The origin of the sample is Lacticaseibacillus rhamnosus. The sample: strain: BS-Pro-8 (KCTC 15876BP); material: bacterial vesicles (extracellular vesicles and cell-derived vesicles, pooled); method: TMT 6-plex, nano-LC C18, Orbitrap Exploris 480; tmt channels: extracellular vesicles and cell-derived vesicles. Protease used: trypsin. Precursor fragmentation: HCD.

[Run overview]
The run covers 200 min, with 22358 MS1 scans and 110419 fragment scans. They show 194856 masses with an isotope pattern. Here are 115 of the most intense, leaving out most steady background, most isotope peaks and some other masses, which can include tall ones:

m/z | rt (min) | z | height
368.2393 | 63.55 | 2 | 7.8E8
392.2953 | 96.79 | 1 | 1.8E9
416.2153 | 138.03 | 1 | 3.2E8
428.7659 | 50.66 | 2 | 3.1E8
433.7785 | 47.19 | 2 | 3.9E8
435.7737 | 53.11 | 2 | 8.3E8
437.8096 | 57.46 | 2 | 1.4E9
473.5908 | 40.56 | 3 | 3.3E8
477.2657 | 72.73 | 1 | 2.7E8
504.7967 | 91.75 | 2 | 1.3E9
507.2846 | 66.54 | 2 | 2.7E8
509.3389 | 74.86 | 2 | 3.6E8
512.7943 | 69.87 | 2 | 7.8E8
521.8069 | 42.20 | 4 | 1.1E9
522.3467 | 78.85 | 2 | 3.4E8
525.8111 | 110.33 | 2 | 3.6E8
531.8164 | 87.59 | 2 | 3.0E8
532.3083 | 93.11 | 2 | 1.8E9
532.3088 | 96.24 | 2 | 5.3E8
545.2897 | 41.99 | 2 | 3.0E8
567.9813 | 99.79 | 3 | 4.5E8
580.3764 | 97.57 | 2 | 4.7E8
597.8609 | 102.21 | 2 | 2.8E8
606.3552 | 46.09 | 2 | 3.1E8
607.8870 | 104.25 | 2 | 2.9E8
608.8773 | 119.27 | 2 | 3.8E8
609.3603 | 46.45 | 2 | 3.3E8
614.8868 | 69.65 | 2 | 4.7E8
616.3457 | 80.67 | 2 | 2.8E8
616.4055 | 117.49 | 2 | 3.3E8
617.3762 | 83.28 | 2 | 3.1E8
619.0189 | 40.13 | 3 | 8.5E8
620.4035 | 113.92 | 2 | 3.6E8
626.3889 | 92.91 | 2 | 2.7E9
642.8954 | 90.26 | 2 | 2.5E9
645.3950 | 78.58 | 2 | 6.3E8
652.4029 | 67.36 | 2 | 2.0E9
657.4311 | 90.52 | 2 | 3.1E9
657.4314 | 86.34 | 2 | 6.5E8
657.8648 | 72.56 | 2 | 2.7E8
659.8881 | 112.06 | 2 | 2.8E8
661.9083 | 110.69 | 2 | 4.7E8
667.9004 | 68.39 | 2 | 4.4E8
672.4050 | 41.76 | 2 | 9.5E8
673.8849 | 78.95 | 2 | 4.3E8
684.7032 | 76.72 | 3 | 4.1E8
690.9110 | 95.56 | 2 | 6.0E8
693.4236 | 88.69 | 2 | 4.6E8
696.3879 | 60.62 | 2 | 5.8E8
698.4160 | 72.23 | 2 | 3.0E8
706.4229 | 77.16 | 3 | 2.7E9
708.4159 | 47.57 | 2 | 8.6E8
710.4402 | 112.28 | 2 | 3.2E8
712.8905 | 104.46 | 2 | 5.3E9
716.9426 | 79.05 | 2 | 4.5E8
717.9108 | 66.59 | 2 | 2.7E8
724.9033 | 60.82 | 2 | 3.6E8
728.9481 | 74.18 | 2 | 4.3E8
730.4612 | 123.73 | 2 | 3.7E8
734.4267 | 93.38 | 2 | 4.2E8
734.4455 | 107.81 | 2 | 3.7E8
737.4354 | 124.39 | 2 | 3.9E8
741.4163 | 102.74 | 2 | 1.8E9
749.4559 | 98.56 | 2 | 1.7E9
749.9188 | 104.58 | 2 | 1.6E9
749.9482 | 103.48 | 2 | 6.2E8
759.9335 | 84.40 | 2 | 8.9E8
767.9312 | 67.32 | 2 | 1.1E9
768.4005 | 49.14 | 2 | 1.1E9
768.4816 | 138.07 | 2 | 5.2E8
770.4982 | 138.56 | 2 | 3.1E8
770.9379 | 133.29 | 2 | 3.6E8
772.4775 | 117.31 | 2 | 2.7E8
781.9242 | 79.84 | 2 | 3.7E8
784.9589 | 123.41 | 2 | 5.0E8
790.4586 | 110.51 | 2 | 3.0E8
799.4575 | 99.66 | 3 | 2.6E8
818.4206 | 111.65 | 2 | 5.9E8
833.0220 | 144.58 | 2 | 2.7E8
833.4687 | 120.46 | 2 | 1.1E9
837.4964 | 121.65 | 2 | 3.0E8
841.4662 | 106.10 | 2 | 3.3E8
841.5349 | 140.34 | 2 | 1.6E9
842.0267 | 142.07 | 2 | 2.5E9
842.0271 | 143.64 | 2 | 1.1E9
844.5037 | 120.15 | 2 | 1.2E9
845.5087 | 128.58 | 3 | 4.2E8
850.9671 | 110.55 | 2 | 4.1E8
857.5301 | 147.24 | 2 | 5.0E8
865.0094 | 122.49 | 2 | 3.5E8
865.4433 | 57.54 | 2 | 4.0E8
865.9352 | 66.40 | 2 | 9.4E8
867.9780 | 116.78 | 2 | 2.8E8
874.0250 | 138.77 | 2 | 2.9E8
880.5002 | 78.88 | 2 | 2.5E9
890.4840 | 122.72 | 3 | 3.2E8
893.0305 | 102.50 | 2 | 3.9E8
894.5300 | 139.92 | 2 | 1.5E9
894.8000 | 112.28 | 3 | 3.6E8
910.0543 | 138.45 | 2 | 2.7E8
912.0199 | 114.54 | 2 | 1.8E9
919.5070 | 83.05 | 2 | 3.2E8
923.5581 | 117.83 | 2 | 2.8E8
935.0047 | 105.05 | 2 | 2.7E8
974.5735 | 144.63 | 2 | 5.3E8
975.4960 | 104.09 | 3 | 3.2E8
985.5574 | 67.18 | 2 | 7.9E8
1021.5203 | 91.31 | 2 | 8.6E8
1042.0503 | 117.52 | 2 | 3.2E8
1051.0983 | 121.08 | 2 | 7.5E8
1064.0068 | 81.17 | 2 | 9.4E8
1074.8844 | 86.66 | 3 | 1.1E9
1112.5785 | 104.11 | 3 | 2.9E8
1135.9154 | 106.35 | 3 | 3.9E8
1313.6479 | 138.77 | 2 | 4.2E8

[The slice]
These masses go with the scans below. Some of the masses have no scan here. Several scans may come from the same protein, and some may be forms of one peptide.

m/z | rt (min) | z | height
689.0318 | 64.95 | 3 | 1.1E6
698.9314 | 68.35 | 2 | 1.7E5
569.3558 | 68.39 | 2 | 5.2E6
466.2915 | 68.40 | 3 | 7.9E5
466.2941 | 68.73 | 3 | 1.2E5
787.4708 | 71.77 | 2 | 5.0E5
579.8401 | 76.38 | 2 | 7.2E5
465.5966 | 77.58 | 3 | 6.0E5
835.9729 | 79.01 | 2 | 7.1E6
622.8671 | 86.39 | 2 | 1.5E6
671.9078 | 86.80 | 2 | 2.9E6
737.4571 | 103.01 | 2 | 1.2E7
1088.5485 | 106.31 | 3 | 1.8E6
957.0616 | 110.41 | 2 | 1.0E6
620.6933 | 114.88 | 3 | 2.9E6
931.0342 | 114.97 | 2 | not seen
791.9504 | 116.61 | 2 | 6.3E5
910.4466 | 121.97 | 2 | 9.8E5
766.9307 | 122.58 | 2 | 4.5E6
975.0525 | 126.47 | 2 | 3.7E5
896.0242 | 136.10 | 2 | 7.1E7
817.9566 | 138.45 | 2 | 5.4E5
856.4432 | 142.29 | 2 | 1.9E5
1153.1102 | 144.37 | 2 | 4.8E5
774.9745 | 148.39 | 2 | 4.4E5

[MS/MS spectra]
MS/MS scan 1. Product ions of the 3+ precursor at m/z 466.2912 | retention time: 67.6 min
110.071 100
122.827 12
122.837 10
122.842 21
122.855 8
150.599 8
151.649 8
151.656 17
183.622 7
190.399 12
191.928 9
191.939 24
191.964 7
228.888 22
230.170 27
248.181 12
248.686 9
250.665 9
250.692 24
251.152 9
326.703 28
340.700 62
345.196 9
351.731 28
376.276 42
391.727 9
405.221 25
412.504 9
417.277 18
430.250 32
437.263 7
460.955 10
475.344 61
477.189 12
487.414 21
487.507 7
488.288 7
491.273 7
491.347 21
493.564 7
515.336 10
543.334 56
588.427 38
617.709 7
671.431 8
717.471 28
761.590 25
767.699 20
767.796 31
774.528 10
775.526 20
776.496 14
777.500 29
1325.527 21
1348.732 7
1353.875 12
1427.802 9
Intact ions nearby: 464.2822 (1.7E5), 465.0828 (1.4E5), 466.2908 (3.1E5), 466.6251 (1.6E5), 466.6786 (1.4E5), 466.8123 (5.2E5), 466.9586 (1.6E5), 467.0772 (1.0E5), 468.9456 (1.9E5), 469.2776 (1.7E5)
What each peak is:
ion	m/z
y1	376.276
y2	475.344
y3	588.427
y4	717.471
b2	430.250
b3	543.334
b4 2+	340.700
b5 2+	405.221
a3	515.336
internal LH	251.152
imm(H)	110.071
intact tag	230.170
Assignment: (+229.16)-AELHEIVK(+229.16) - 0.99
Protein: ATP-dependent Clp protease ATP-binding subunit (E6L36_02195, A0A0D6U9U8)

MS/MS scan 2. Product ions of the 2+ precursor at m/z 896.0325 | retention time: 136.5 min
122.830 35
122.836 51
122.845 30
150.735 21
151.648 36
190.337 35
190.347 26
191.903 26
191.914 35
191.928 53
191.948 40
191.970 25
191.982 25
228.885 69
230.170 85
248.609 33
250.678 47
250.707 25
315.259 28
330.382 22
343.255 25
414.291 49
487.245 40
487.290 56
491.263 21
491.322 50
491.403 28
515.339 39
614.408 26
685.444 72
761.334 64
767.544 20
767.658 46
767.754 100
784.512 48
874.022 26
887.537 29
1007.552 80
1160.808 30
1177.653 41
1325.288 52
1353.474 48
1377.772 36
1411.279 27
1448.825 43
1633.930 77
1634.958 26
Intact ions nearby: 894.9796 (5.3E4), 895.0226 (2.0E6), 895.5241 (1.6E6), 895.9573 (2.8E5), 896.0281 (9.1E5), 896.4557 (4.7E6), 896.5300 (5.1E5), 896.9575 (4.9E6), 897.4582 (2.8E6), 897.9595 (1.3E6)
What each peak is:
ion	m/z
y9	1007.552
y11	1177.653
y13	1377.772
b1	343.255
b2	414.291
b3	515.339
b4	614.408
b5	685.444
b6	784.512
a1	315.259
intact tag	230.170
Assignment: (+229.16)-LATVAVPTTILYGSR - 0.90
Protein: Alpha/beta hydrolase (E6L36_00755, A0A7Z9DS36)

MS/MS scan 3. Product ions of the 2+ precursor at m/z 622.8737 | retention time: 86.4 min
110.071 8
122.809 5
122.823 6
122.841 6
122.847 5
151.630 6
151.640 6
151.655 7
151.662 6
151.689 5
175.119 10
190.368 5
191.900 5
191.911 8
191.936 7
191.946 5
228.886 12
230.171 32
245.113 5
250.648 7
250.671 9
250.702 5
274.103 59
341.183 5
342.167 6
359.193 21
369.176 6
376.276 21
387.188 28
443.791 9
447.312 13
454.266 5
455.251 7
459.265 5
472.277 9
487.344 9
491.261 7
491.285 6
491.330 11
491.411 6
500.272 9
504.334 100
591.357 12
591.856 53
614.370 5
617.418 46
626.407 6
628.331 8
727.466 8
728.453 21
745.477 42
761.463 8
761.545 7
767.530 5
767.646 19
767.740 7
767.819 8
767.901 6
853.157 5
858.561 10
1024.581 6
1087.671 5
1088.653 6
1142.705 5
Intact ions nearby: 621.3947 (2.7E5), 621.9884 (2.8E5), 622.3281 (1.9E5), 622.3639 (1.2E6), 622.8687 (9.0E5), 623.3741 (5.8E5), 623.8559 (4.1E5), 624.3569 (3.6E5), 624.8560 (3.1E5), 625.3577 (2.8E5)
What each peak is:
ion	m/z
y1	376.276
y2	447.312
y3	504.334
y4	617.418
y5	745.477
y6	858.561
b3	274.103
b4	387.188
b5	500.272
b6	628.331
y5-NH3	728.453
b4-H2O	369.176
a4	359.193
a5	472.277
intact tag	230.171
Assignment: TGDLIQIGAK(+229.16) - 0.99
Protein: ATP-dependent Clp protease ATP-binding subunit (E6L36_02195, A0A0D6U9U8)

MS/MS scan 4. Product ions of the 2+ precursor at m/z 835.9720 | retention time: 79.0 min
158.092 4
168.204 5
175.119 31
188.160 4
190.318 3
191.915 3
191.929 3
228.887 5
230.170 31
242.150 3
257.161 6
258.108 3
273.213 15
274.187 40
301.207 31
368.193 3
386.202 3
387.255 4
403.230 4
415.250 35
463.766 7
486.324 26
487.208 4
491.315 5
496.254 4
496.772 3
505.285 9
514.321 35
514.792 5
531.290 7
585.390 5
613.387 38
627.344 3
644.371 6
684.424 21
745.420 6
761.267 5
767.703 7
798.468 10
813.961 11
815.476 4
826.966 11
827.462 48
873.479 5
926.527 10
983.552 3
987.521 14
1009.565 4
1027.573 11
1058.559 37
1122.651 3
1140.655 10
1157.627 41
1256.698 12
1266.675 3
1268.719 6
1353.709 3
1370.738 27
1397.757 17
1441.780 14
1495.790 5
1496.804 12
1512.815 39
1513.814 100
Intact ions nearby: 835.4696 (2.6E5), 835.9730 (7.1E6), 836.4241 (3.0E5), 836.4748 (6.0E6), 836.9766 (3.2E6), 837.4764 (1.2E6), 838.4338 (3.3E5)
What each peak is:
ion	m/z
y1	175.119
y2	274.187
y3	403.230
y4	531.290
y5	644.371
y6	745.420
y7	873.479
y8	987.521
y9	1058.559
y10	1157.627
y11	1256.698
y12	1370.738
b1	301.207
b2	415.250
b3	514.321
b4	613.387
b5	684.424
b6	798.468
b7	926.527
b8	1027.573
b9	1140.655
b10	1268.719
b11	1397.757
y1-NH3	158.092
y2-NH3	257.161
y3-NH3	386.202
y5-NH3	627.344
y12-NH3	1353.709
b8-H2O	1009.565
b9-H2O	1122.651
a1	273.213
a2	387.255
a3	486.324
a4	585.390
parent-H2O 2+	826.966
parent-NH3 2+	827.462
internal LQ	242.150
internal QE	258.108
intact tag	230.170
Assignment: (+229.16)-ANVVANQTLQEVR - 0.99
Protein: Tryptophan--tRNA ligase (trpS, A0A0D6U881)

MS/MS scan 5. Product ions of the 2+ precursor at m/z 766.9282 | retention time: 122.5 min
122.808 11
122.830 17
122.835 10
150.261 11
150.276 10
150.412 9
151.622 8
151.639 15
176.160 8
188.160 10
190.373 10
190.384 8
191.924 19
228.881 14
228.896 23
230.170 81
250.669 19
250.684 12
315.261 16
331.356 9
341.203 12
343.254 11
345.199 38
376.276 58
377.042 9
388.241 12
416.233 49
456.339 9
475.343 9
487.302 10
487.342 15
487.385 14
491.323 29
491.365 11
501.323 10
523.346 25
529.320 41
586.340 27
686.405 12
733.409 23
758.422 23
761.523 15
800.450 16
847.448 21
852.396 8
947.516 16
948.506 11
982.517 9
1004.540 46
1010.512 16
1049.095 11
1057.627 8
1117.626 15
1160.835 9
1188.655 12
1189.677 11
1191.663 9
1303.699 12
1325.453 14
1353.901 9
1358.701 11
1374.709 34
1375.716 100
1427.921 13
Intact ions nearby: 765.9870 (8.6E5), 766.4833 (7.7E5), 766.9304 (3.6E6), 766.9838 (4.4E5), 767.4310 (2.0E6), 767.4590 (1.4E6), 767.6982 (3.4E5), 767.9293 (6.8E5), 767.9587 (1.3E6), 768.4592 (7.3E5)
What each peak is:
ion	m/z
y1	376.276
y2	523.346
y3	686.405
y4	800.450
y5	947.516
y6	1004.540
y7	1117.626
y8	1188.655
b1	345.199
b2	416.233
b3	529.320
b4	586.340
b5	733.409
b6	847.448
b7	1010.512
a2	388.241
a3	501.323
a7	982.517
parent-NH3 2+	758.422
intact tag	230.170
Assignment: (+229.16)-DAIGFNYFK(+229.16) - 0.99
Protein: Tryptophan--tRNA ligase (trpS, A0A0D6U881)

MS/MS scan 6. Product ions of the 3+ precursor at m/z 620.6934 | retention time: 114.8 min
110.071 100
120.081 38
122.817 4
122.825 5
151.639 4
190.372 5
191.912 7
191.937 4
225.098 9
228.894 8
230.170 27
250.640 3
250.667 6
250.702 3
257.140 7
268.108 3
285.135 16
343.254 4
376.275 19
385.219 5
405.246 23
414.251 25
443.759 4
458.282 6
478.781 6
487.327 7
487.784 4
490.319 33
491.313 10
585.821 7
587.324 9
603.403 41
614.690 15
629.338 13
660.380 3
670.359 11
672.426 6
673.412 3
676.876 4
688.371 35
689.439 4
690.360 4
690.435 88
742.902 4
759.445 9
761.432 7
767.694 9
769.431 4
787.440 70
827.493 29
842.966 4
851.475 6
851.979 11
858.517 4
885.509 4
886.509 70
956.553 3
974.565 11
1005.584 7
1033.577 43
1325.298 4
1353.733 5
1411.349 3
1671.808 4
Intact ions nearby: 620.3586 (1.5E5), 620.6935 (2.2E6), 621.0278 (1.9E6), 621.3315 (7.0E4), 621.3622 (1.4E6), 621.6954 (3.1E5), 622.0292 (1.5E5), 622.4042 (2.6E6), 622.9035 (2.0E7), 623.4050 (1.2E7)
What each peak is:
ion	m/z
y1	376.275
y2	490.319
y3	603.403
y4	690.435
y5	827.493
y5 2+	414.251
y6	974.565
y6 2+	487.784
b1	343.254
b2	458.282
b3	587.324
b4	688.371
b5	787.440
b6	886.509
b7	1033.577
b8 2+	585.821
b9 2+	629.338
b11 2+	742.902
y4-H2O	672.426
y4-NH3	673.412
y5-H2O 2+	405.246
y6-H2O	956.553
y6-H2O 2+	478.781
b4-H2O	670.359
b5-H2O	769.431
b10-H2O 2+	676.876
a4	660.380
a5	759.445
a6	858.517
a7	1005.584
parent-H2O 3+	614.690
internal HS	225.098
internal FH-CO	257.140
internal FH	285.135
imm(H)	110.071
imm(F)	120.081
intact tag	230.170
Assignment: (+229.16)-IDETVVFHSLNK(+229.16) - 0.99
Protein: ATP-dependent Clp protease ATP-binding subunit (E6L36_02195, A0A0D6U9U8)

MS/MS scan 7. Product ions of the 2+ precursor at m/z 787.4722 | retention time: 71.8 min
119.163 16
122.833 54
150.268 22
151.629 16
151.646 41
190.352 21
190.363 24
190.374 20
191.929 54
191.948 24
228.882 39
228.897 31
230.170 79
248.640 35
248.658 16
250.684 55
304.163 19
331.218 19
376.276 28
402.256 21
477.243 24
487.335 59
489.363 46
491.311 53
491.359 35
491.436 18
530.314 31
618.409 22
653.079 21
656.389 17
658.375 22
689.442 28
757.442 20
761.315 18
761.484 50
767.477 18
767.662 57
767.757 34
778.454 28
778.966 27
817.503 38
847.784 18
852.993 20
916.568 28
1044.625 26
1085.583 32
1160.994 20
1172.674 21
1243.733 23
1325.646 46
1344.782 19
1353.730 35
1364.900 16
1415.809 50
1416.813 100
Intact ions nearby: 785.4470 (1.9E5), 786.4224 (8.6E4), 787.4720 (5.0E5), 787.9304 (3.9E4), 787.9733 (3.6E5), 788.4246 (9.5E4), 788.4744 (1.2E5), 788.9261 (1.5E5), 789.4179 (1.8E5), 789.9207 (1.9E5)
What each peak is:
ion	m/z
y1	376.276
y2	489.363
y3	618.409
y4	689.442
y5	817.503
y6	916.568
y7	1044.625
y8	1172.674
y9	1243.733
b1	331.218
b2	402.256
b3	530.314
b4	658.375
b5	757.442
b8	1085.583
parent-H2O 2+	778.454
parent-NH3 2+	778.966
intact tag	230.170
Assignment: (+229.16)-TAQQVQAELK(+229.16) - 0.99
Protein: DnaD domain protein (CYJ91_01825, A0AAP8J165)

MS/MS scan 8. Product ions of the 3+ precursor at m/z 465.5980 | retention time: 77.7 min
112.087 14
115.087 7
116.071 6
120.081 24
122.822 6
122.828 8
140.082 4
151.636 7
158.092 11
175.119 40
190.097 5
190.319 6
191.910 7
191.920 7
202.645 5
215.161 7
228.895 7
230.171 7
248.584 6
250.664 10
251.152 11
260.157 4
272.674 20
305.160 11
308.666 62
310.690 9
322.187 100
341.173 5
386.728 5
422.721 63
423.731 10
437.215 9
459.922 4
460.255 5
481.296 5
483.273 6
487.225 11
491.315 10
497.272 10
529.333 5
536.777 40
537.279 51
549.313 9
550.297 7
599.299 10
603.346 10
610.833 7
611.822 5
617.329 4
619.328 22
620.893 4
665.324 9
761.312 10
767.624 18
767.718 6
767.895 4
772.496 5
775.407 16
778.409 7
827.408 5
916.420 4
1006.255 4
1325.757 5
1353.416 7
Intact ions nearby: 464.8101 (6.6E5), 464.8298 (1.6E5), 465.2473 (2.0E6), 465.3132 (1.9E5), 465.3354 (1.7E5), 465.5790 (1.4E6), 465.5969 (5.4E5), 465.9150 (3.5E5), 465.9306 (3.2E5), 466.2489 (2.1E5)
What each peak is:
ion	m/z
y1	175.119
y4	549.313
y6	775.407
b3 2+	310.690
b5 2+	423.731
b6 2+	497.272
b8 2+	610.833
y1-NH3	158.092
b3-NH3	603.346
parent-NH3 3+	459.922
imm(R-NH3)	112.087
imm(F)	120.081
intact tag	230.171
parent-NH3 3+ 13C	460.255
Assignment: (+229.16)-SFRPEFLNR - 0.98
Protein: ATP-dependent Clp protease ATP-binding subunit (E6L36_02195, A0A0D6U9U8)

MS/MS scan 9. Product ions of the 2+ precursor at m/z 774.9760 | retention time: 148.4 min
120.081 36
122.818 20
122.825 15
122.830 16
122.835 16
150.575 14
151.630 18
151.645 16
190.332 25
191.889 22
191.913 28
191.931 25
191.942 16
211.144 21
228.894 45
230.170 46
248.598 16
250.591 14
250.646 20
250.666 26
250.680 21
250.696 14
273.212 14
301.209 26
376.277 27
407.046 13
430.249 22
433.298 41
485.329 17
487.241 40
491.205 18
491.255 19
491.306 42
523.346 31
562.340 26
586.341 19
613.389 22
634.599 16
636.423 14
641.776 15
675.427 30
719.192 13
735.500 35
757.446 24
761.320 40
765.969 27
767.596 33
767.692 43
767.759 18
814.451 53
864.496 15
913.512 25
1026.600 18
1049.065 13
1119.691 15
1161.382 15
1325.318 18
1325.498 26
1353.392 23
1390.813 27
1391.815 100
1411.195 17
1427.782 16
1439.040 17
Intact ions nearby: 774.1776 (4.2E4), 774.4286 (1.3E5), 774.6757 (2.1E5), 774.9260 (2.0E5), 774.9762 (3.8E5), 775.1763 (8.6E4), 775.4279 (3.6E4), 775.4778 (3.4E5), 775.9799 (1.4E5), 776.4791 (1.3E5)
What each peak is:
ion	m/z
y1	376.277
y2	523.346
y3	636.423
y4	735.500
y8	1119.691
b1	301.209
b2	430.249
b4	586.341
b6	814.451
b7	913.512
b8	1026.600
a1	273.212
parent-H2O 2+	765.969
imm(F)	120.081
intact tag	230.170
Assignment: (+229.16)-AEGVLDVLFK(+229.16) - 0.99
Protein: Oxaloacetate decarboxylase beta chain (oadB, A0A1L7B586)

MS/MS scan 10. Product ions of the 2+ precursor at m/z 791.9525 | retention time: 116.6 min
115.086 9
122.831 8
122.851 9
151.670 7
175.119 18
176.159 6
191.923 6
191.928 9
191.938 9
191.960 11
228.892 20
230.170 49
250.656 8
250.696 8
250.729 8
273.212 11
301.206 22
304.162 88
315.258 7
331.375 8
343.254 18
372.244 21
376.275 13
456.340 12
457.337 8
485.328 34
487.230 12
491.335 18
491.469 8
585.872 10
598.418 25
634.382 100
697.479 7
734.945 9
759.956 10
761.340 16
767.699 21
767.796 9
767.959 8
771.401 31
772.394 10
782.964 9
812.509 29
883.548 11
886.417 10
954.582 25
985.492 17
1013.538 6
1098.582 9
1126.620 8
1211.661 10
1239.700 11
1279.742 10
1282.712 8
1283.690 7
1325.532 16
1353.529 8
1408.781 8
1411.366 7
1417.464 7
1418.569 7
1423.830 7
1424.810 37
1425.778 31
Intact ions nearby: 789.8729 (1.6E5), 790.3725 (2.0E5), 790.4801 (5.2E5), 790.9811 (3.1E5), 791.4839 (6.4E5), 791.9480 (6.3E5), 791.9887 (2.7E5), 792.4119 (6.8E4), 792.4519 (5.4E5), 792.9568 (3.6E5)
What each peak is:
ion	m/z
y1	175.119
y2	304.162
y7	771.401
y8	886.417
y9	985.492
y10	1098.582
y11	1211.661
y12	1282.712
b1	301.206
b2	372.244
b3	485.328
b4	598.418
b5	697.479
b6	812.509
b7	883.548
b8	954.582
b11	1279.742
b12	1408.781
a1	273.212
a3	457.337
intact tag	230.170
Assignment: (+229.16)-AALIVDAAPLDER - 0.99
Protein: DNA polymerase III subunit delta (CYJ91_02605, A0AAP8LWX0)

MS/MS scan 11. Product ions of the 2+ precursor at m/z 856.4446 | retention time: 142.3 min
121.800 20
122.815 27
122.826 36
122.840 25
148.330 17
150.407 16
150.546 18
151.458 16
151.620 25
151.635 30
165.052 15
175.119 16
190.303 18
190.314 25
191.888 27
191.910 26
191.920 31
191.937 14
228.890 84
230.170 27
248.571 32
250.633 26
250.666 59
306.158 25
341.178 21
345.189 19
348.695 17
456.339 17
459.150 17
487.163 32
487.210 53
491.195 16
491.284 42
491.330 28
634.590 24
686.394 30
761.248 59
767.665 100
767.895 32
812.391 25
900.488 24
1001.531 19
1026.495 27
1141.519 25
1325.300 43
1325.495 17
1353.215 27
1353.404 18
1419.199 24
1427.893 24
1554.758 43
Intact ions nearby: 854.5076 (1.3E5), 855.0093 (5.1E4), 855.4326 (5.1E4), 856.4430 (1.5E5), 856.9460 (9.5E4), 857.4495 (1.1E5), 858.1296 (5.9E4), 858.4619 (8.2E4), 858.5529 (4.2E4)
What each peak is:
ion	m/z
y1	175.119
y2	306.158
y6	812.391
y8	1026.495
y9	1141.519
b2	456.339
b4	686.394
b6	900.488
b7	1001.531
intact tag	230.170
Assignment: (+229.16)-LLDDVDTLYEMR - 0.90
Protein: Hemin ABC transporter ATP-binding protein (BWR10_11770, A0AAX0K003)

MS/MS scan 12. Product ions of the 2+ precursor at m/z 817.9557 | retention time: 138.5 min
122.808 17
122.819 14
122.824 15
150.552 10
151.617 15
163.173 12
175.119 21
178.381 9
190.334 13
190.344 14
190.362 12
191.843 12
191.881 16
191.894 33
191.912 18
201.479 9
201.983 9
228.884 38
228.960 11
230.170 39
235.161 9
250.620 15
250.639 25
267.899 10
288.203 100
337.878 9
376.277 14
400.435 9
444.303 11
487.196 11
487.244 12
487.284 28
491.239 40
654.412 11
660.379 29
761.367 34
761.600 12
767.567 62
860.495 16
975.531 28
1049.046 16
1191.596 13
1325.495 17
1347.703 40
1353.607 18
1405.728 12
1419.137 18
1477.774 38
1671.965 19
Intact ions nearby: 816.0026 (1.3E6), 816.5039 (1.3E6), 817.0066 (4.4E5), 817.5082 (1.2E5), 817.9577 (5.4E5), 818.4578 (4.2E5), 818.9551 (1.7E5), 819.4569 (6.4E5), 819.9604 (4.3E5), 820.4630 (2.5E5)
What each peak is:
ion	m/z
y1	175.119
y2	288.203
y8	975.531
y10	1191.596
b2	444.303
b4	660.379
b6	860.495
b10	1347.703
intact tag	230.170
Assignment: (+229.16)-TLTDSLMQLDLR - 0.75 / another sequence or form - 0.25
Protein: Alpha/beta hydrolase (E6L36_00755, A0A7Z9DS36), if the peptide is right

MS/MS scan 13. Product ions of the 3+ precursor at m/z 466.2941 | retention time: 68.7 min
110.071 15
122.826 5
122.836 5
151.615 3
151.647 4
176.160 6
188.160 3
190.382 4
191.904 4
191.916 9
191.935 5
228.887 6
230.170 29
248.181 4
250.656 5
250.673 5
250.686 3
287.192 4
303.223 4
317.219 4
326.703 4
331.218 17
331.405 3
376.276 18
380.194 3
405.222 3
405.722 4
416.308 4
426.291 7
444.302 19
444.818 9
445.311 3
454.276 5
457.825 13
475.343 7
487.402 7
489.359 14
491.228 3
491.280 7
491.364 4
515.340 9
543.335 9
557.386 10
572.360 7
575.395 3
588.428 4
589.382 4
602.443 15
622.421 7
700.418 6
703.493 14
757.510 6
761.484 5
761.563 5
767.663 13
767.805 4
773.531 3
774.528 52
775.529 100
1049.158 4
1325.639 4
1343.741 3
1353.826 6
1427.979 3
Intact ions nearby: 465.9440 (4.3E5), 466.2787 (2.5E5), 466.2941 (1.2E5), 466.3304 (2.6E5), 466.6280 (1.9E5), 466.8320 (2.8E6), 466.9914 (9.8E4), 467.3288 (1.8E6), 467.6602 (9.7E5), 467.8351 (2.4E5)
The same precursor as scan 1. Recurring here: scan 1's b3, b5 2+, y1, y2 and y3.
What each peak is:
ion	m/z
y1	376.276
y2	475.343
y3	588.428
b3	543.335
b5 2+	405.222
a3	515.340
imm(H)	110.071
intact tag	230.170
Assignment: (+229.16)-AELHEIVK(+229.16) - 0.90
Protein: ATP-dependent Clp protease ATP-binding subunit (E6L36_02195, A0A0D6U9U8)

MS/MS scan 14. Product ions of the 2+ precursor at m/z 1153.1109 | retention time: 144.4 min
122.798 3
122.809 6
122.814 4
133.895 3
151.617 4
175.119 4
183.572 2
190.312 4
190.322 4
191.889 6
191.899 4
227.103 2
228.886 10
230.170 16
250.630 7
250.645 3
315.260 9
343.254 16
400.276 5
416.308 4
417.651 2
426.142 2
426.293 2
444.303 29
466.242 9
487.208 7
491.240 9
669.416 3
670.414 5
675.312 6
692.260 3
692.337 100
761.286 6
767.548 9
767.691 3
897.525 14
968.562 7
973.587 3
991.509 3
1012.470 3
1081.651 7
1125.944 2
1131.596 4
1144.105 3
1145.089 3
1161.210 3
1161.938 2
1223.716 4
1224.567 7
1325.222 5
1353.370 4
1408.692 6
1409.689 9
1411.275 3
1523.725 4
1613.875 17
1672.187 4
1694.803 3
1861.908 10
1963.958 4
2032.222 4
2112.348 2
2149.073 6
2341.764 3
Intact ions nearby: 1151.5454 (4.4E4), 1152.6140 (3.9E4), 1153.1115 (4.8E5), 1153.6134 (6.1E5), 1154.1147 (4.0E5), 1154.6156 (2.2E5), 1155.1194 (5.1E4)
What each peak is:
ion	m/z
y1	175.119
y4	466.242
y6	692.337
y12	1224.567
y14	1408.692
y15	1523.725
y19	1861.908
b1	343.254
b2	444.303
b5	669.416
b7	897.525
b8	968.562
b9	1081.651
b11	1223.716
b15	1613.875
y6-NH3	675.312
b2-H2O	426.293
a1	315.260
a2	416.308
parent-H2O 2+	1144.105
internal PE	227.103
intact tag	230.170
y14 13C	1409.689
Assignment: (+229.16)-ITPAGIDAIAAAGFDPEYGAR - 0.99
Protein: ATP-dependent Clp protease ATP-binding subunit (E6L36_02195, A0A0D6U9U8)

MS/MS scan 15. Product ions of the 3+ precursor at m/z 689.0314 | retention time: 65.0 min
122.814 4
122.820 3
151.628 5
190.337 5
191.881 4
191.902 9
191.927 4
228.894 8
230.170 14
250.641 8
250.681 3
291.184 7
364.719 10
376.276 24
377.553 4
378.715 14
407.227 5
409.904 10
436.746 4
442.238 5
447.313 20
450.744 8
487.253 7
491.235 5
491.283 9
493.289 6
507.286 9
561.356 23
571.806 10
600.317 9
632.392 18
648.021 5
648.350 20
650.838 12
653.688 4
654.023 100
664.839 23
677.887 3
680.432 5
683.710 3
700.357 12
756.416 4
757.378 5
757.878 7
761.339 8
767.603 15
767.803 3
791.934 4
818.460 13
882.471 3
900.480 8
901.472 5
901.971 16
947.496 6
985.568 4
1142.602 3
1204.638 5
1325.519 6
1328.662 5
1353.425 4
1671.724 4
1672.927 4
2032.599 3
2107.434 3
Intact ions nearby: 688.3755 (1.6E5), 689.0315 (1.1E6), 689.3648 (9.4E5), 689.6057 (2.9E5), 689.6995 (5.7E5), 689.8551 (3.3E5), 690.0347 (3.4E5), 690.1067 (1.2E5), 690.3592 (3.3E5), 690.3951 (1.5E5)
What each peak is: no ion series assigned
Assignment: no reliable match

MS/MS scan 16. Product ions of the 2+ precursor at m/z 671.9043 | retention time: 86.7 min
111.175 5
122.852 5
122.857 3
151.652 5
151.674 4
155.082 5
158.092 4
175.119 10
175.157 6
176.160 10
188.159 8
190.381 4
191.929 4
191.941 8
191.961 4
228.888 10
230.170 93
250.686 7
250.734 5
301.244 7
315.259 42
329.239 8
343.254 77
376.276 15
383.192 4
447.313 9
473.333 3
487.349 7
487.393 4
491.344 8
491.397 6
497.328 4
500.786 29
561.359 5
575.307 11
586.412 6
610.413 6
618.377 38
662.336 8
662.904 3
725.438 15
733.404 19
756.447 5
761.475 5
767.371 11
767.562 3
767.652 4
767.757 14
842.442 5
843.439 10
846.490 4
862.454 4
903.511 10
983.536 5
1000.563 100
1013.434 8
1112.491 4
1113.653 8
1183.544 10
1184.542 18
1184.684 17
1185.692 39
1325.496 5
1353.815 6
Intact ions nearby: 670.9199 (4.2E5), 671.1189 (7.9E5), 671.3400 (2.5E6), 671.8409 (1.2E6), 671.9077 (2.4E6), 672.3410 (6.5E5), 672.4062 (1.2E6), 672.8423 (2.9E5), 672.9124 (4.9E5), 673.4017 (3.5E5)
What each peak is:
ion	m/z
y1	376.276
y2	447.313
y3	561.359
y4	618.377
y5	733.404
y6	846.490
y7	903.511
y8	1000.563
y8 2+	500.786
b1	343.254
b3	497.328
b4	610.413
b5	725.438
y8-NH3	983.536
a1	315.259
parent-H2O 2+	662.904
internal PG	155.082
internal PGID	383.192
intact tag	230.170
Assignment: (+229.16)-LPGIDGNAK(+229.16) - 0.90
Protein: Tryptophan--tRNA ligase (trpS, A0A0D6U881)

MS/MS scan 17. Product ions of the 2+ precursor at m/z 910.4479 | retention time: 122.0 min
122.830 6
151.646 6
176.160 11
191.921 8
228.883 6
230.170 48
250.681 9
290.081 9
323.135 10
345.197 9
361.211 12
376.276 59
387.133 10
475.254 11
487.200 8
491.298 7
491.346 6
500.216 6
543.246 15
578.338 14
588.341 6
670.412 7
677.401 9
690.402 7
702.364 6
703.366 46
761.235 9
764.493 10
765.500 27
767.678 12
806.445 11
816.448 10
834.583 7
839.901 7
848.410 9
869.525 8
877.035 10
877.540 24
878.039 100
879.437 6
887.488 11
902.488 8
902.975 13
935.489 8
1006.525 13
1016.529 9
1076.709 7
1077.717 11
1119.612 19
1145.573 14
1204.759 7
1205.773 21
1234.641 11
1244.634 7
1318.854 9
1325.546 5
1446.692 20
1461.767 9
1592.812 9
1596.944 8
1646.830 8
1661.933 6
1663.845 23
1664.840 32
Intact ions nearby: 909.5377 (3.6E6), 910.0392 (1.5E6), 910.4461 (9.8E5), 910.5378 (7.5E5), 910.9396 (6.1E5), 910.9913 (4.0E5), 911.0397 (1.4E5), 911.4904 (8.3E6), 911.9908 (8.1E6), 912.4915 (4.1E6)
What each peak is: no ion series assigned
Assignment: no confident match

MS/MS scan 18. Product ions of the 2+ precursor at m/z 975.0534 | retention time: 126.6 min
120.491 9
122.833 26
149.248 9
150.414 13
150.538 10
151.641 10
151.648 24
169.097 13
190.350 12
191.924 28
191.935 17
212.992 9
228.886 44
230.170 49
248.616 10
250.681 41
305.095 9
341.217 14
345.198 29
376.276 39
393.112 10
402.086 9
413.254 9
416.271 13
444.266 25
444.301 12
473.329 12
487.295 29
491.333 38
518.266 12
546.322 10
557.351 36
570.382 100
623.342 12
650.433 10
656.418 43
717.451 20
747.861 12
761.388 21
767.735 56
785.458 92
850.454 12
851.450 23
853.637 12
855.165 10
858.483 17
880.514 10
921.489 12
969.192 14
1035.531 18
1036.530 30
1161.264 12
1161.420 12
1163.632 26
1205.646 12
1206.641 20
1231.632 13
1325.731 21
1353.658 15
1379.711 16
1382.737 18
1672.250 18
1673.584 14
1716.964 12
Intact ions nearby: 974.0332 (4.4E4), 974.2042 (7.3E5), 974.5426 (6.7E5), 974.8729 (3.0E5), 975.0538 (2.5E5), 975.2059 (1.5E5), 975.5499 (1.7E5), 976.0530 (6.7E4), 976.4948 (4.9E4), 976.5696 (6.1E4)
What each peak is:
ion	m/z
y1	376.276
y2	473.329
y3	570.382
y4	717.451
y5	880.514
y8	1163.632
b1	345.198
b2	444.266
b3	557.351
b4	656.418
b5	785.458
b9	1231.632
a2	416.271
intact tag	230.170
Assignment: (+229.16)-DVLVEPEGYFPPK(+229.16) as its M+1 isotope - 0.99
Protein: Tryptophan--tRNA ligase (trpS, A0A0D6U881)

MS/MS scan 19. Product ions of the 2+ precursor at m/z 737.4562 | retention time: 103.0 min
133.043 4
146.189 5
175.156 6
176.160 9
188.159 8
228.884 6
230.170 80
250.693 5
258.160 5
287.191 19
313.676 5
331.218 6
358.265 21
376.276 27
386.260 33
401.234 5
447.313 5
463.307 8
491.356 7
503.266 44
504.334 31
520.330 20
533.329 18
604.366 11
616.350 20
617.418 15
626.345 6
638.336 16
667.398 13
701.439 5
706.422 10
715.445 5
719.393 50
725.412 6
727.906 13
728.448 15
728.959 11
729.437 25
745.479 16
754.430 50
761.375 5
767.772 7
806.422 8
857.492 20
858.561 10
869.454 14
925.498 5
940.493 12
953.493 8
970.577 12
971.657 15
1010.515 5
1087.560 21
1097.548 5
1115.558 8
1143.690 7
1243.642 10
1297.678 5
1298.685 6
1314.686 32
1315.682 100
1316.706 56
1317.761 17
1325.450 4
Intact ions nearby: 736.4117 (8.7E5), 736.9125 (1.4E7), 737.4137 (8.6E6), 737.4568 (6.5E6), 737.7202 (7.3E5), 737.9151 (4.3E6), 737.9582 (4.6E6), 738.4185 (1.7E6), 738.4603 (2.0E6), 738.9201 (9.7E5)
Against scan 3, this peptide measures about 229.16 Da heavier. Shared peaks include scan 3's y1, y2, y3, y4, y5 and y6. Moved by the same mass: scan 3's b3 to 503.266, b4 to 616.350, b5 to 729.437, b6 to 857.492.
What each peak is:
ion	m/z
y1	376.276
y2	447.313
y3	504.334
y4	617.418
y5	745.479
y6	858.561
y9	1143.690
b1	331.218
b3	503.266
b4	616.350
b5	729.437
b6	857.492
b7	970.577
y1-H2O	358.265
a5	701.439
parent-H2O 2+	728.448
intact tag	230.170
Assignment: (+229.16)-TGDLIQIGAK(+229.16) - 0.99
Protein: ATP-dependent Clp protease ATP-binding subunit (E6L36_02195, A0A0D6U9U8)
Looks chimeric with: (+229.16)-GVFADSFGSK(+229.16), charge 2, m/z 736.91; its peaks: b2 386.260, y2 463.307, y3 520.330, b3 533.329, b4 604.366, y4 667.398, b5 719.393, y5 754.430, b6 806.422, y6 869.454, y7 940.493, b7 953.493, b8 1010.515, y8 1087.560, b9 1097.548

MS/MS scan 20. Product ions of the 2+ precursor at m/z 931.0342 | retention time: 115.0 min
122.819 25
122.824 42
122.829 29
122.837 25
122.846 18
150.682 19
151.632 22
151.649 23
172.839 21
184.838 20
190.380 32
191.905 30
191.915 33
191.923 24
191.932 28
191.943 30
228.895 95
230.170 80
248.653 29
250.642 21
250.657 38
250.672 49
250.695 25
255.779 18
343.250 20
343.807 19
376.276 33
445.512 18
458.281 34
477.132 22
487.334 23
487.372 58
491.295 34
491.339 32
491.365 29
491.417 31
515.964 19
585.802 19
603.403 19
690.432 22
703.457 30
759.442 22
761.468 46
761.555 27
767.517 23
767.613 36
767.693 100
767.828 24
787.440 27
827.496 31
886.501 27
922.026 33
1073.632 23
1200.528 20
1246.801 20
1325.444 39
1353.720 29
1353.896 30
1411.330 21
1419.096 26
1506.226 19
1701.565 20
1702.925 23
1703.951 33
What each peak is:
ion	m/z
y1	376.276
y3	603.403
y4	690.432
y5	827.496
y7	1073.632
b1	343.250
b2	458.281
b5	787.440
b6	886.501
a5	759.442
parent-NH3 2+	922.026
intact tag	230.170
Assignment: (+229.16)-IDETVVFHSLNK(+229.16) as its M+1 isotope - 0.85 / another sequence or form - 0.15
Protein: ATP-dependent Clp protease ATP-binding subunit (E6L36_02195, A0A0D6U9U8)

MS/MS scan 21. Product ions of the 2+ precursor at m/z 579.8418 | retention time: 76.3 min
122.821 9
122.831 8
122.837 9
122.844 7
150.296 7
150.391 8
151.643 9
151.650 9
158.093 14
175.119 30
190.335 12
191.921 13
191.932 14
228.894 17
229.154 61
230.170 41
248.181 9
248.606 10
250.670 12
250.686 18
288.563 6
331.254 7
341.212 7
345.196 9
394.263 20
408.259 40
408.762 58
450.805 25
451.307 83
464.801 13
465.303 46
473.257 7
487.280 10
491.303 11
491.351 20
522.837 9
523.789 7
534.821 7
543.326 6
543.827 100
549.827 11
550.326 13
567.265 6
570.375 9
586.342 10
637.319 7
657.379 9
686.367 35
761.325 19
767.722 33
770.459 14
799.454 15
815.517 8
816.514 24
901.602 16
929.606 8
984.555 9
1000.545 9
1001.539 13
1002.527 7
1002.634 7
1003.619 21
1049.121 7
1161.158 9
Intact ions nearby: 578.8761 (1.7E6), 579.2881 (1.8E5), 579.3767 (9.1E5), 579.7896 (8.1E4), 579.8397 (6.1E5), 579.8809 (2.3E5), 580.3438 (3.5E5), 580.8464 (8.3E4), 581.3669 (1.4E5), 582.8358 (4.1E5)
What each peak is:
ion	m/z
y1	175.119
b1	345.196
b2	473.257
b3	586.342
b4	657.379
b5	770.459
b7	984.555
y1-NH3	158.093
intact tag	230.170
Assignment: (+229.16)-DQLALVDR - 0.80 / another sequence or form - 0.20
Protein: Hemin ABC transporter ATP-binding protein (BWR10_11770, A0AAX0K003), if the peptide is right

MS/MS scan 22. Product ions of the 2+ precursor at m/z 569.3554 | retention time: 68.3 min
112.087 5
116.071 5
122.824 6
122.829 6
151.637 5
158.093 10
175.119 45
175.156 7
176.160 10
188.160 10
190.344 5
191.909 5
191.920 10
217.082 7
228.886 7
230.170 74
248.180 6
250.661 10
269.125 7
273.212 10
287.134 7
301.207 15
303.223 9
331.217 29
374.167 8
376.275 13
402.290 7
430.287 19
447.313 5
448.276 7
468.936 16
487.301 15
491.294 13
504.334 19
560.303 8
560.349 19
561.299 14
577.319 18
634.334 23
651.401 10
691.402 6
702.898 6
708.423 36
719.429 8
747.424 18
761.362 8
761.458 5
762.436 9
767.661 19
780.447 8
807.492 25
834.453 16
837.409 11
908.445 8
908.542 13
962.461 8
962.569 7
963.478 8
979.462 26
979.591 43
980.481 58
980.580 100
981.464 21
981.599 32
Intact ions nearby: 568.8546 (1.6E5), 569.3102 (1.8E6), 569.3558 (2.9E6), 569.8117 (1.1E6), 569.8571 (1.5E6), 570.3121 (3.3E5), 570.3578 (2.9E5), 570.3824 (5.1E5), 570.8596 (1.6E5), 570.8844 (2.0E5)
What each peak is:
ion	m/z
y1	376.275
y2	447.313
y3	504.334
y4	651.401
y5	708.423
y6	807.492
b1	331.217
b2	430.287
b5	691.402
b6	762.436
a1	303.223
a2	402.290
parent-H2O 2+	560.349
intact tag	230.170
Assignment: (+229.16)-TVGFGAK(+229.16) - 0.99
Protein: ATP-dependent Clp protease ATP-binding subunit (E6L36_02195, A0A0D6U9U8)
Looks chimeric with: (+229.16)-AFEGLSER, charge 2, m/z 569.31; its peaks: y1 175.119, b2 448.276, y5 561.299, b3 577.319, b5 747.424, b6 834.453, y7 837.409

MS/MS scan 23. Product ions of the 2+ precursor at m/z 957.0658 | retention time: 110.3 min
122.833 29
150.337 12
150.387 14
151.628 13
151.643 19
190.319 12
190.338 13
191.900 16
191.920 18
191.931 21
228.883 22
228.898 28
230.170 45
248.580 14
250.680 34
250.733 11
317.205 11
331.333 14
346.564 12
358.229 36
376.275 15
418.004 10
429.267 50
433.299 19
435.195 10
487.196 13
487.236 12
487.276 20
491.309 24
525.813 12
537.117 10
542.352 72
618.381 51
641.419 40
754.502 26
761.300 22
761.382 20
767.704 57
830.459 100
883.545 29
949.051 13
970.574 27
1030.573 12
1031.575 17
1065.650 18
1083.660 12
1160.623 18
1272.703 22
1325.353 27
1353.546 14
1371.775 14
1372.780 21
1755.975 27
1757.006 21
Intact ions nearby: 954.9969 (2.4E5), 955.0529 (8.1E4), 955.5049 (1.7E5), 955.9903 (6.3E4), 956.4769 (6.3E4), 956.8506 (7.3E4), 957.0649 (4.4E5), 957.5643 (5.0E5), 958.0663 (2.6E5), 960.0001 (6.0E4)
What each peak is:
ion	m/z
y1	376.275
y2	433.299
y4	618.381
y6	830.459
y8	1030.573
y10	1272.703
y11	1371.775
b1	358.229
b2	429.267
b3	542.352
b4	641.419
b5	754.502
b6	883.545
b7	970.574
b8	1083.660
b8-H2O	1065.650
intact tag	230.170
y11 13C	1372.780
Assignment: (+229.16)-QAIVLESIPDGQGK(+229.16) - 0.99
Protein: DnaD domain protein (CYJ91_01825, A0AAP8J165)

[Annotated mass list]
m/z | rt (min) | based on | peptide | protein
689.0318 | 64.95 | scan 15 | unknown | -
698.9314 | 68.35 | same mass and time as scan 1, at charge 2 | (+229.16)-AELHEIVK(+229.16) | ATP-dependent Clp protease ATP-binding subunit (A0A0D6U9U8)
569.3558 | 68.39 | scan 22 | (+229.16)-TVGFGAK(+229.16) | ATP-dependent Clp protease ATP-binding subunit (A0A0D6U9U8)
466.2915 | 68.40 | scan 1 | (+229.16)-AELHEIVK(+229.16) | ATP-dependent Clp protease ATP-binding subunit (A0A0D6U9U8)
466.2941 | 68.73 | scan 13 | (+229.16)-AELHEIVK(+229.16) | ATP-dependent Clp protease ATP-binding subunit (A0A0D6U9U8)
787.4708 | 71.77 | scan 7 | (+229.16)-TAQQVQAELK(+229.16) | DnaD domain protein (A0AAP8J165)
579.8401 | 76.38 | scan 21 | (+229.16)-DQLALVDR (uncertain) | Hemin ABC transporter ATP-binding protein (A0AAX0K003), if the peptide is right
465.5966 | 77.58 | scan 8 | (+229.16)-SFRPEFLNR | ATP-dependent Clp protease ATP-binding subunit (A0A0D6U9U8)
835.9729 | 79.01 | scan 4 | (+229.16)-ANVVANQTLQEVR | trpS
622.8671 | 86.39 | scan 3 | TGDLIQIGAK(+229.16) | ATP-dependent Clp protease ATP-binding subunit (A0A0D6U9U8)
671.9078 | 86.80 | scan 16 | (+229.16)-LPGIDGNAK(+229.16) | trpS
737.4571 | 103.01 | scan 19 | (+229.16)-TGDLIQIGAK(+229.16) | ATP-dependent Clp protease ATP-binding subunit (A0A0D6U9U8)
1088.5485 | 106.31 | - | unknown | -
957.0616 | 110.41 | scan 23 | (+229.16)-QAIVLESIPDGQGK(+229.16) | DnaD domain protein (A0AAP8J165)
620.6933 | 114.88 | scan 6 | (+229.16)-IDETVVFHSLNK(+229.16) | ATP-dependent Clp protease ATP-binding subunit (A0A0D6U9U8)
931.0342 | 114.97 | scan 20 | (+229.16)-IDETVVFHSLNK(+229.16) as its M+1 isotope | ATP-dependent Clp protease ATP-binding subunit (A0A0D6U9U8)
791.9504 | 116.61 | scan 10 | (+229.16)-AALIVDAAPLDER | DNA polymerase III subunit delta (A0AAP8LWX0)
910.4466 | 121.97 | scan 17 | unknown | -
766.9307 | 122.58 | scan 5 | (+229.16)-DAIGFNYFK(+229.16) | trpS
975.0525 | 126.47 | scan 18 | (+229.16)-DVLVEPEGYFPPK(+229.16) as its M+1 isotope | trpS
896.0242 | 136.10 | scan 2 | (+229.16)-LATVAVPTTILYGSR | Alpha/beta hydrolase (A0A7Z9DS36)
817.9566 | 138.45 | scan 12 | (+229.16)-TLTDSLMQLDLR (uncertain) | Alpha/beta hydrolase (A0A7Z9DS36), if the peptide is right
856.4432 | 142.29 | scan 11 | (+229.16)-LLDDVDTLYEMR | Hemin ABC transporter ATP-binding protein (A0AAX0K003)
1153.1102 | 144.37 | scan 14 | (+229.16)-ITPAGIDAIAAAGFDPEYGAR | ATP-dependent Clp protease ATP-binding subunit (A0A0D6U9U8)
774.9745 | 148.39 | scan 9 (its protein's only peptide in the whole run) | (+229.16)-AEGVLDVLFK(+229.16) | oadB (rests on one peptide)

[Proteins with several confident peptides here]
- Scans 1, 3, 6, 8, 13, 14, 19, 20 and 22: 6 peptides of ATP-dependent Clp protease ATP-binding subunit (E6L36_02195, A0A0D6U9U8). These scans cover residues 681-687, 707-735, 754-774 and 799-808 of its 835 residues.
- Scans 4, 5, 16 and 18: 4 peptides of Tryptophan--tRNA ligase (trpS, A0A0D6U881). These scans cover residues 176-188, 193-201 and 317-338 of its 338 residues.
- Scans 7 and 23: 2 peptides of DnaD domain protein (CYJ91_01825, A0AAP8J165). These scans cover residues 77-90 and 192-201 of its 206 residues.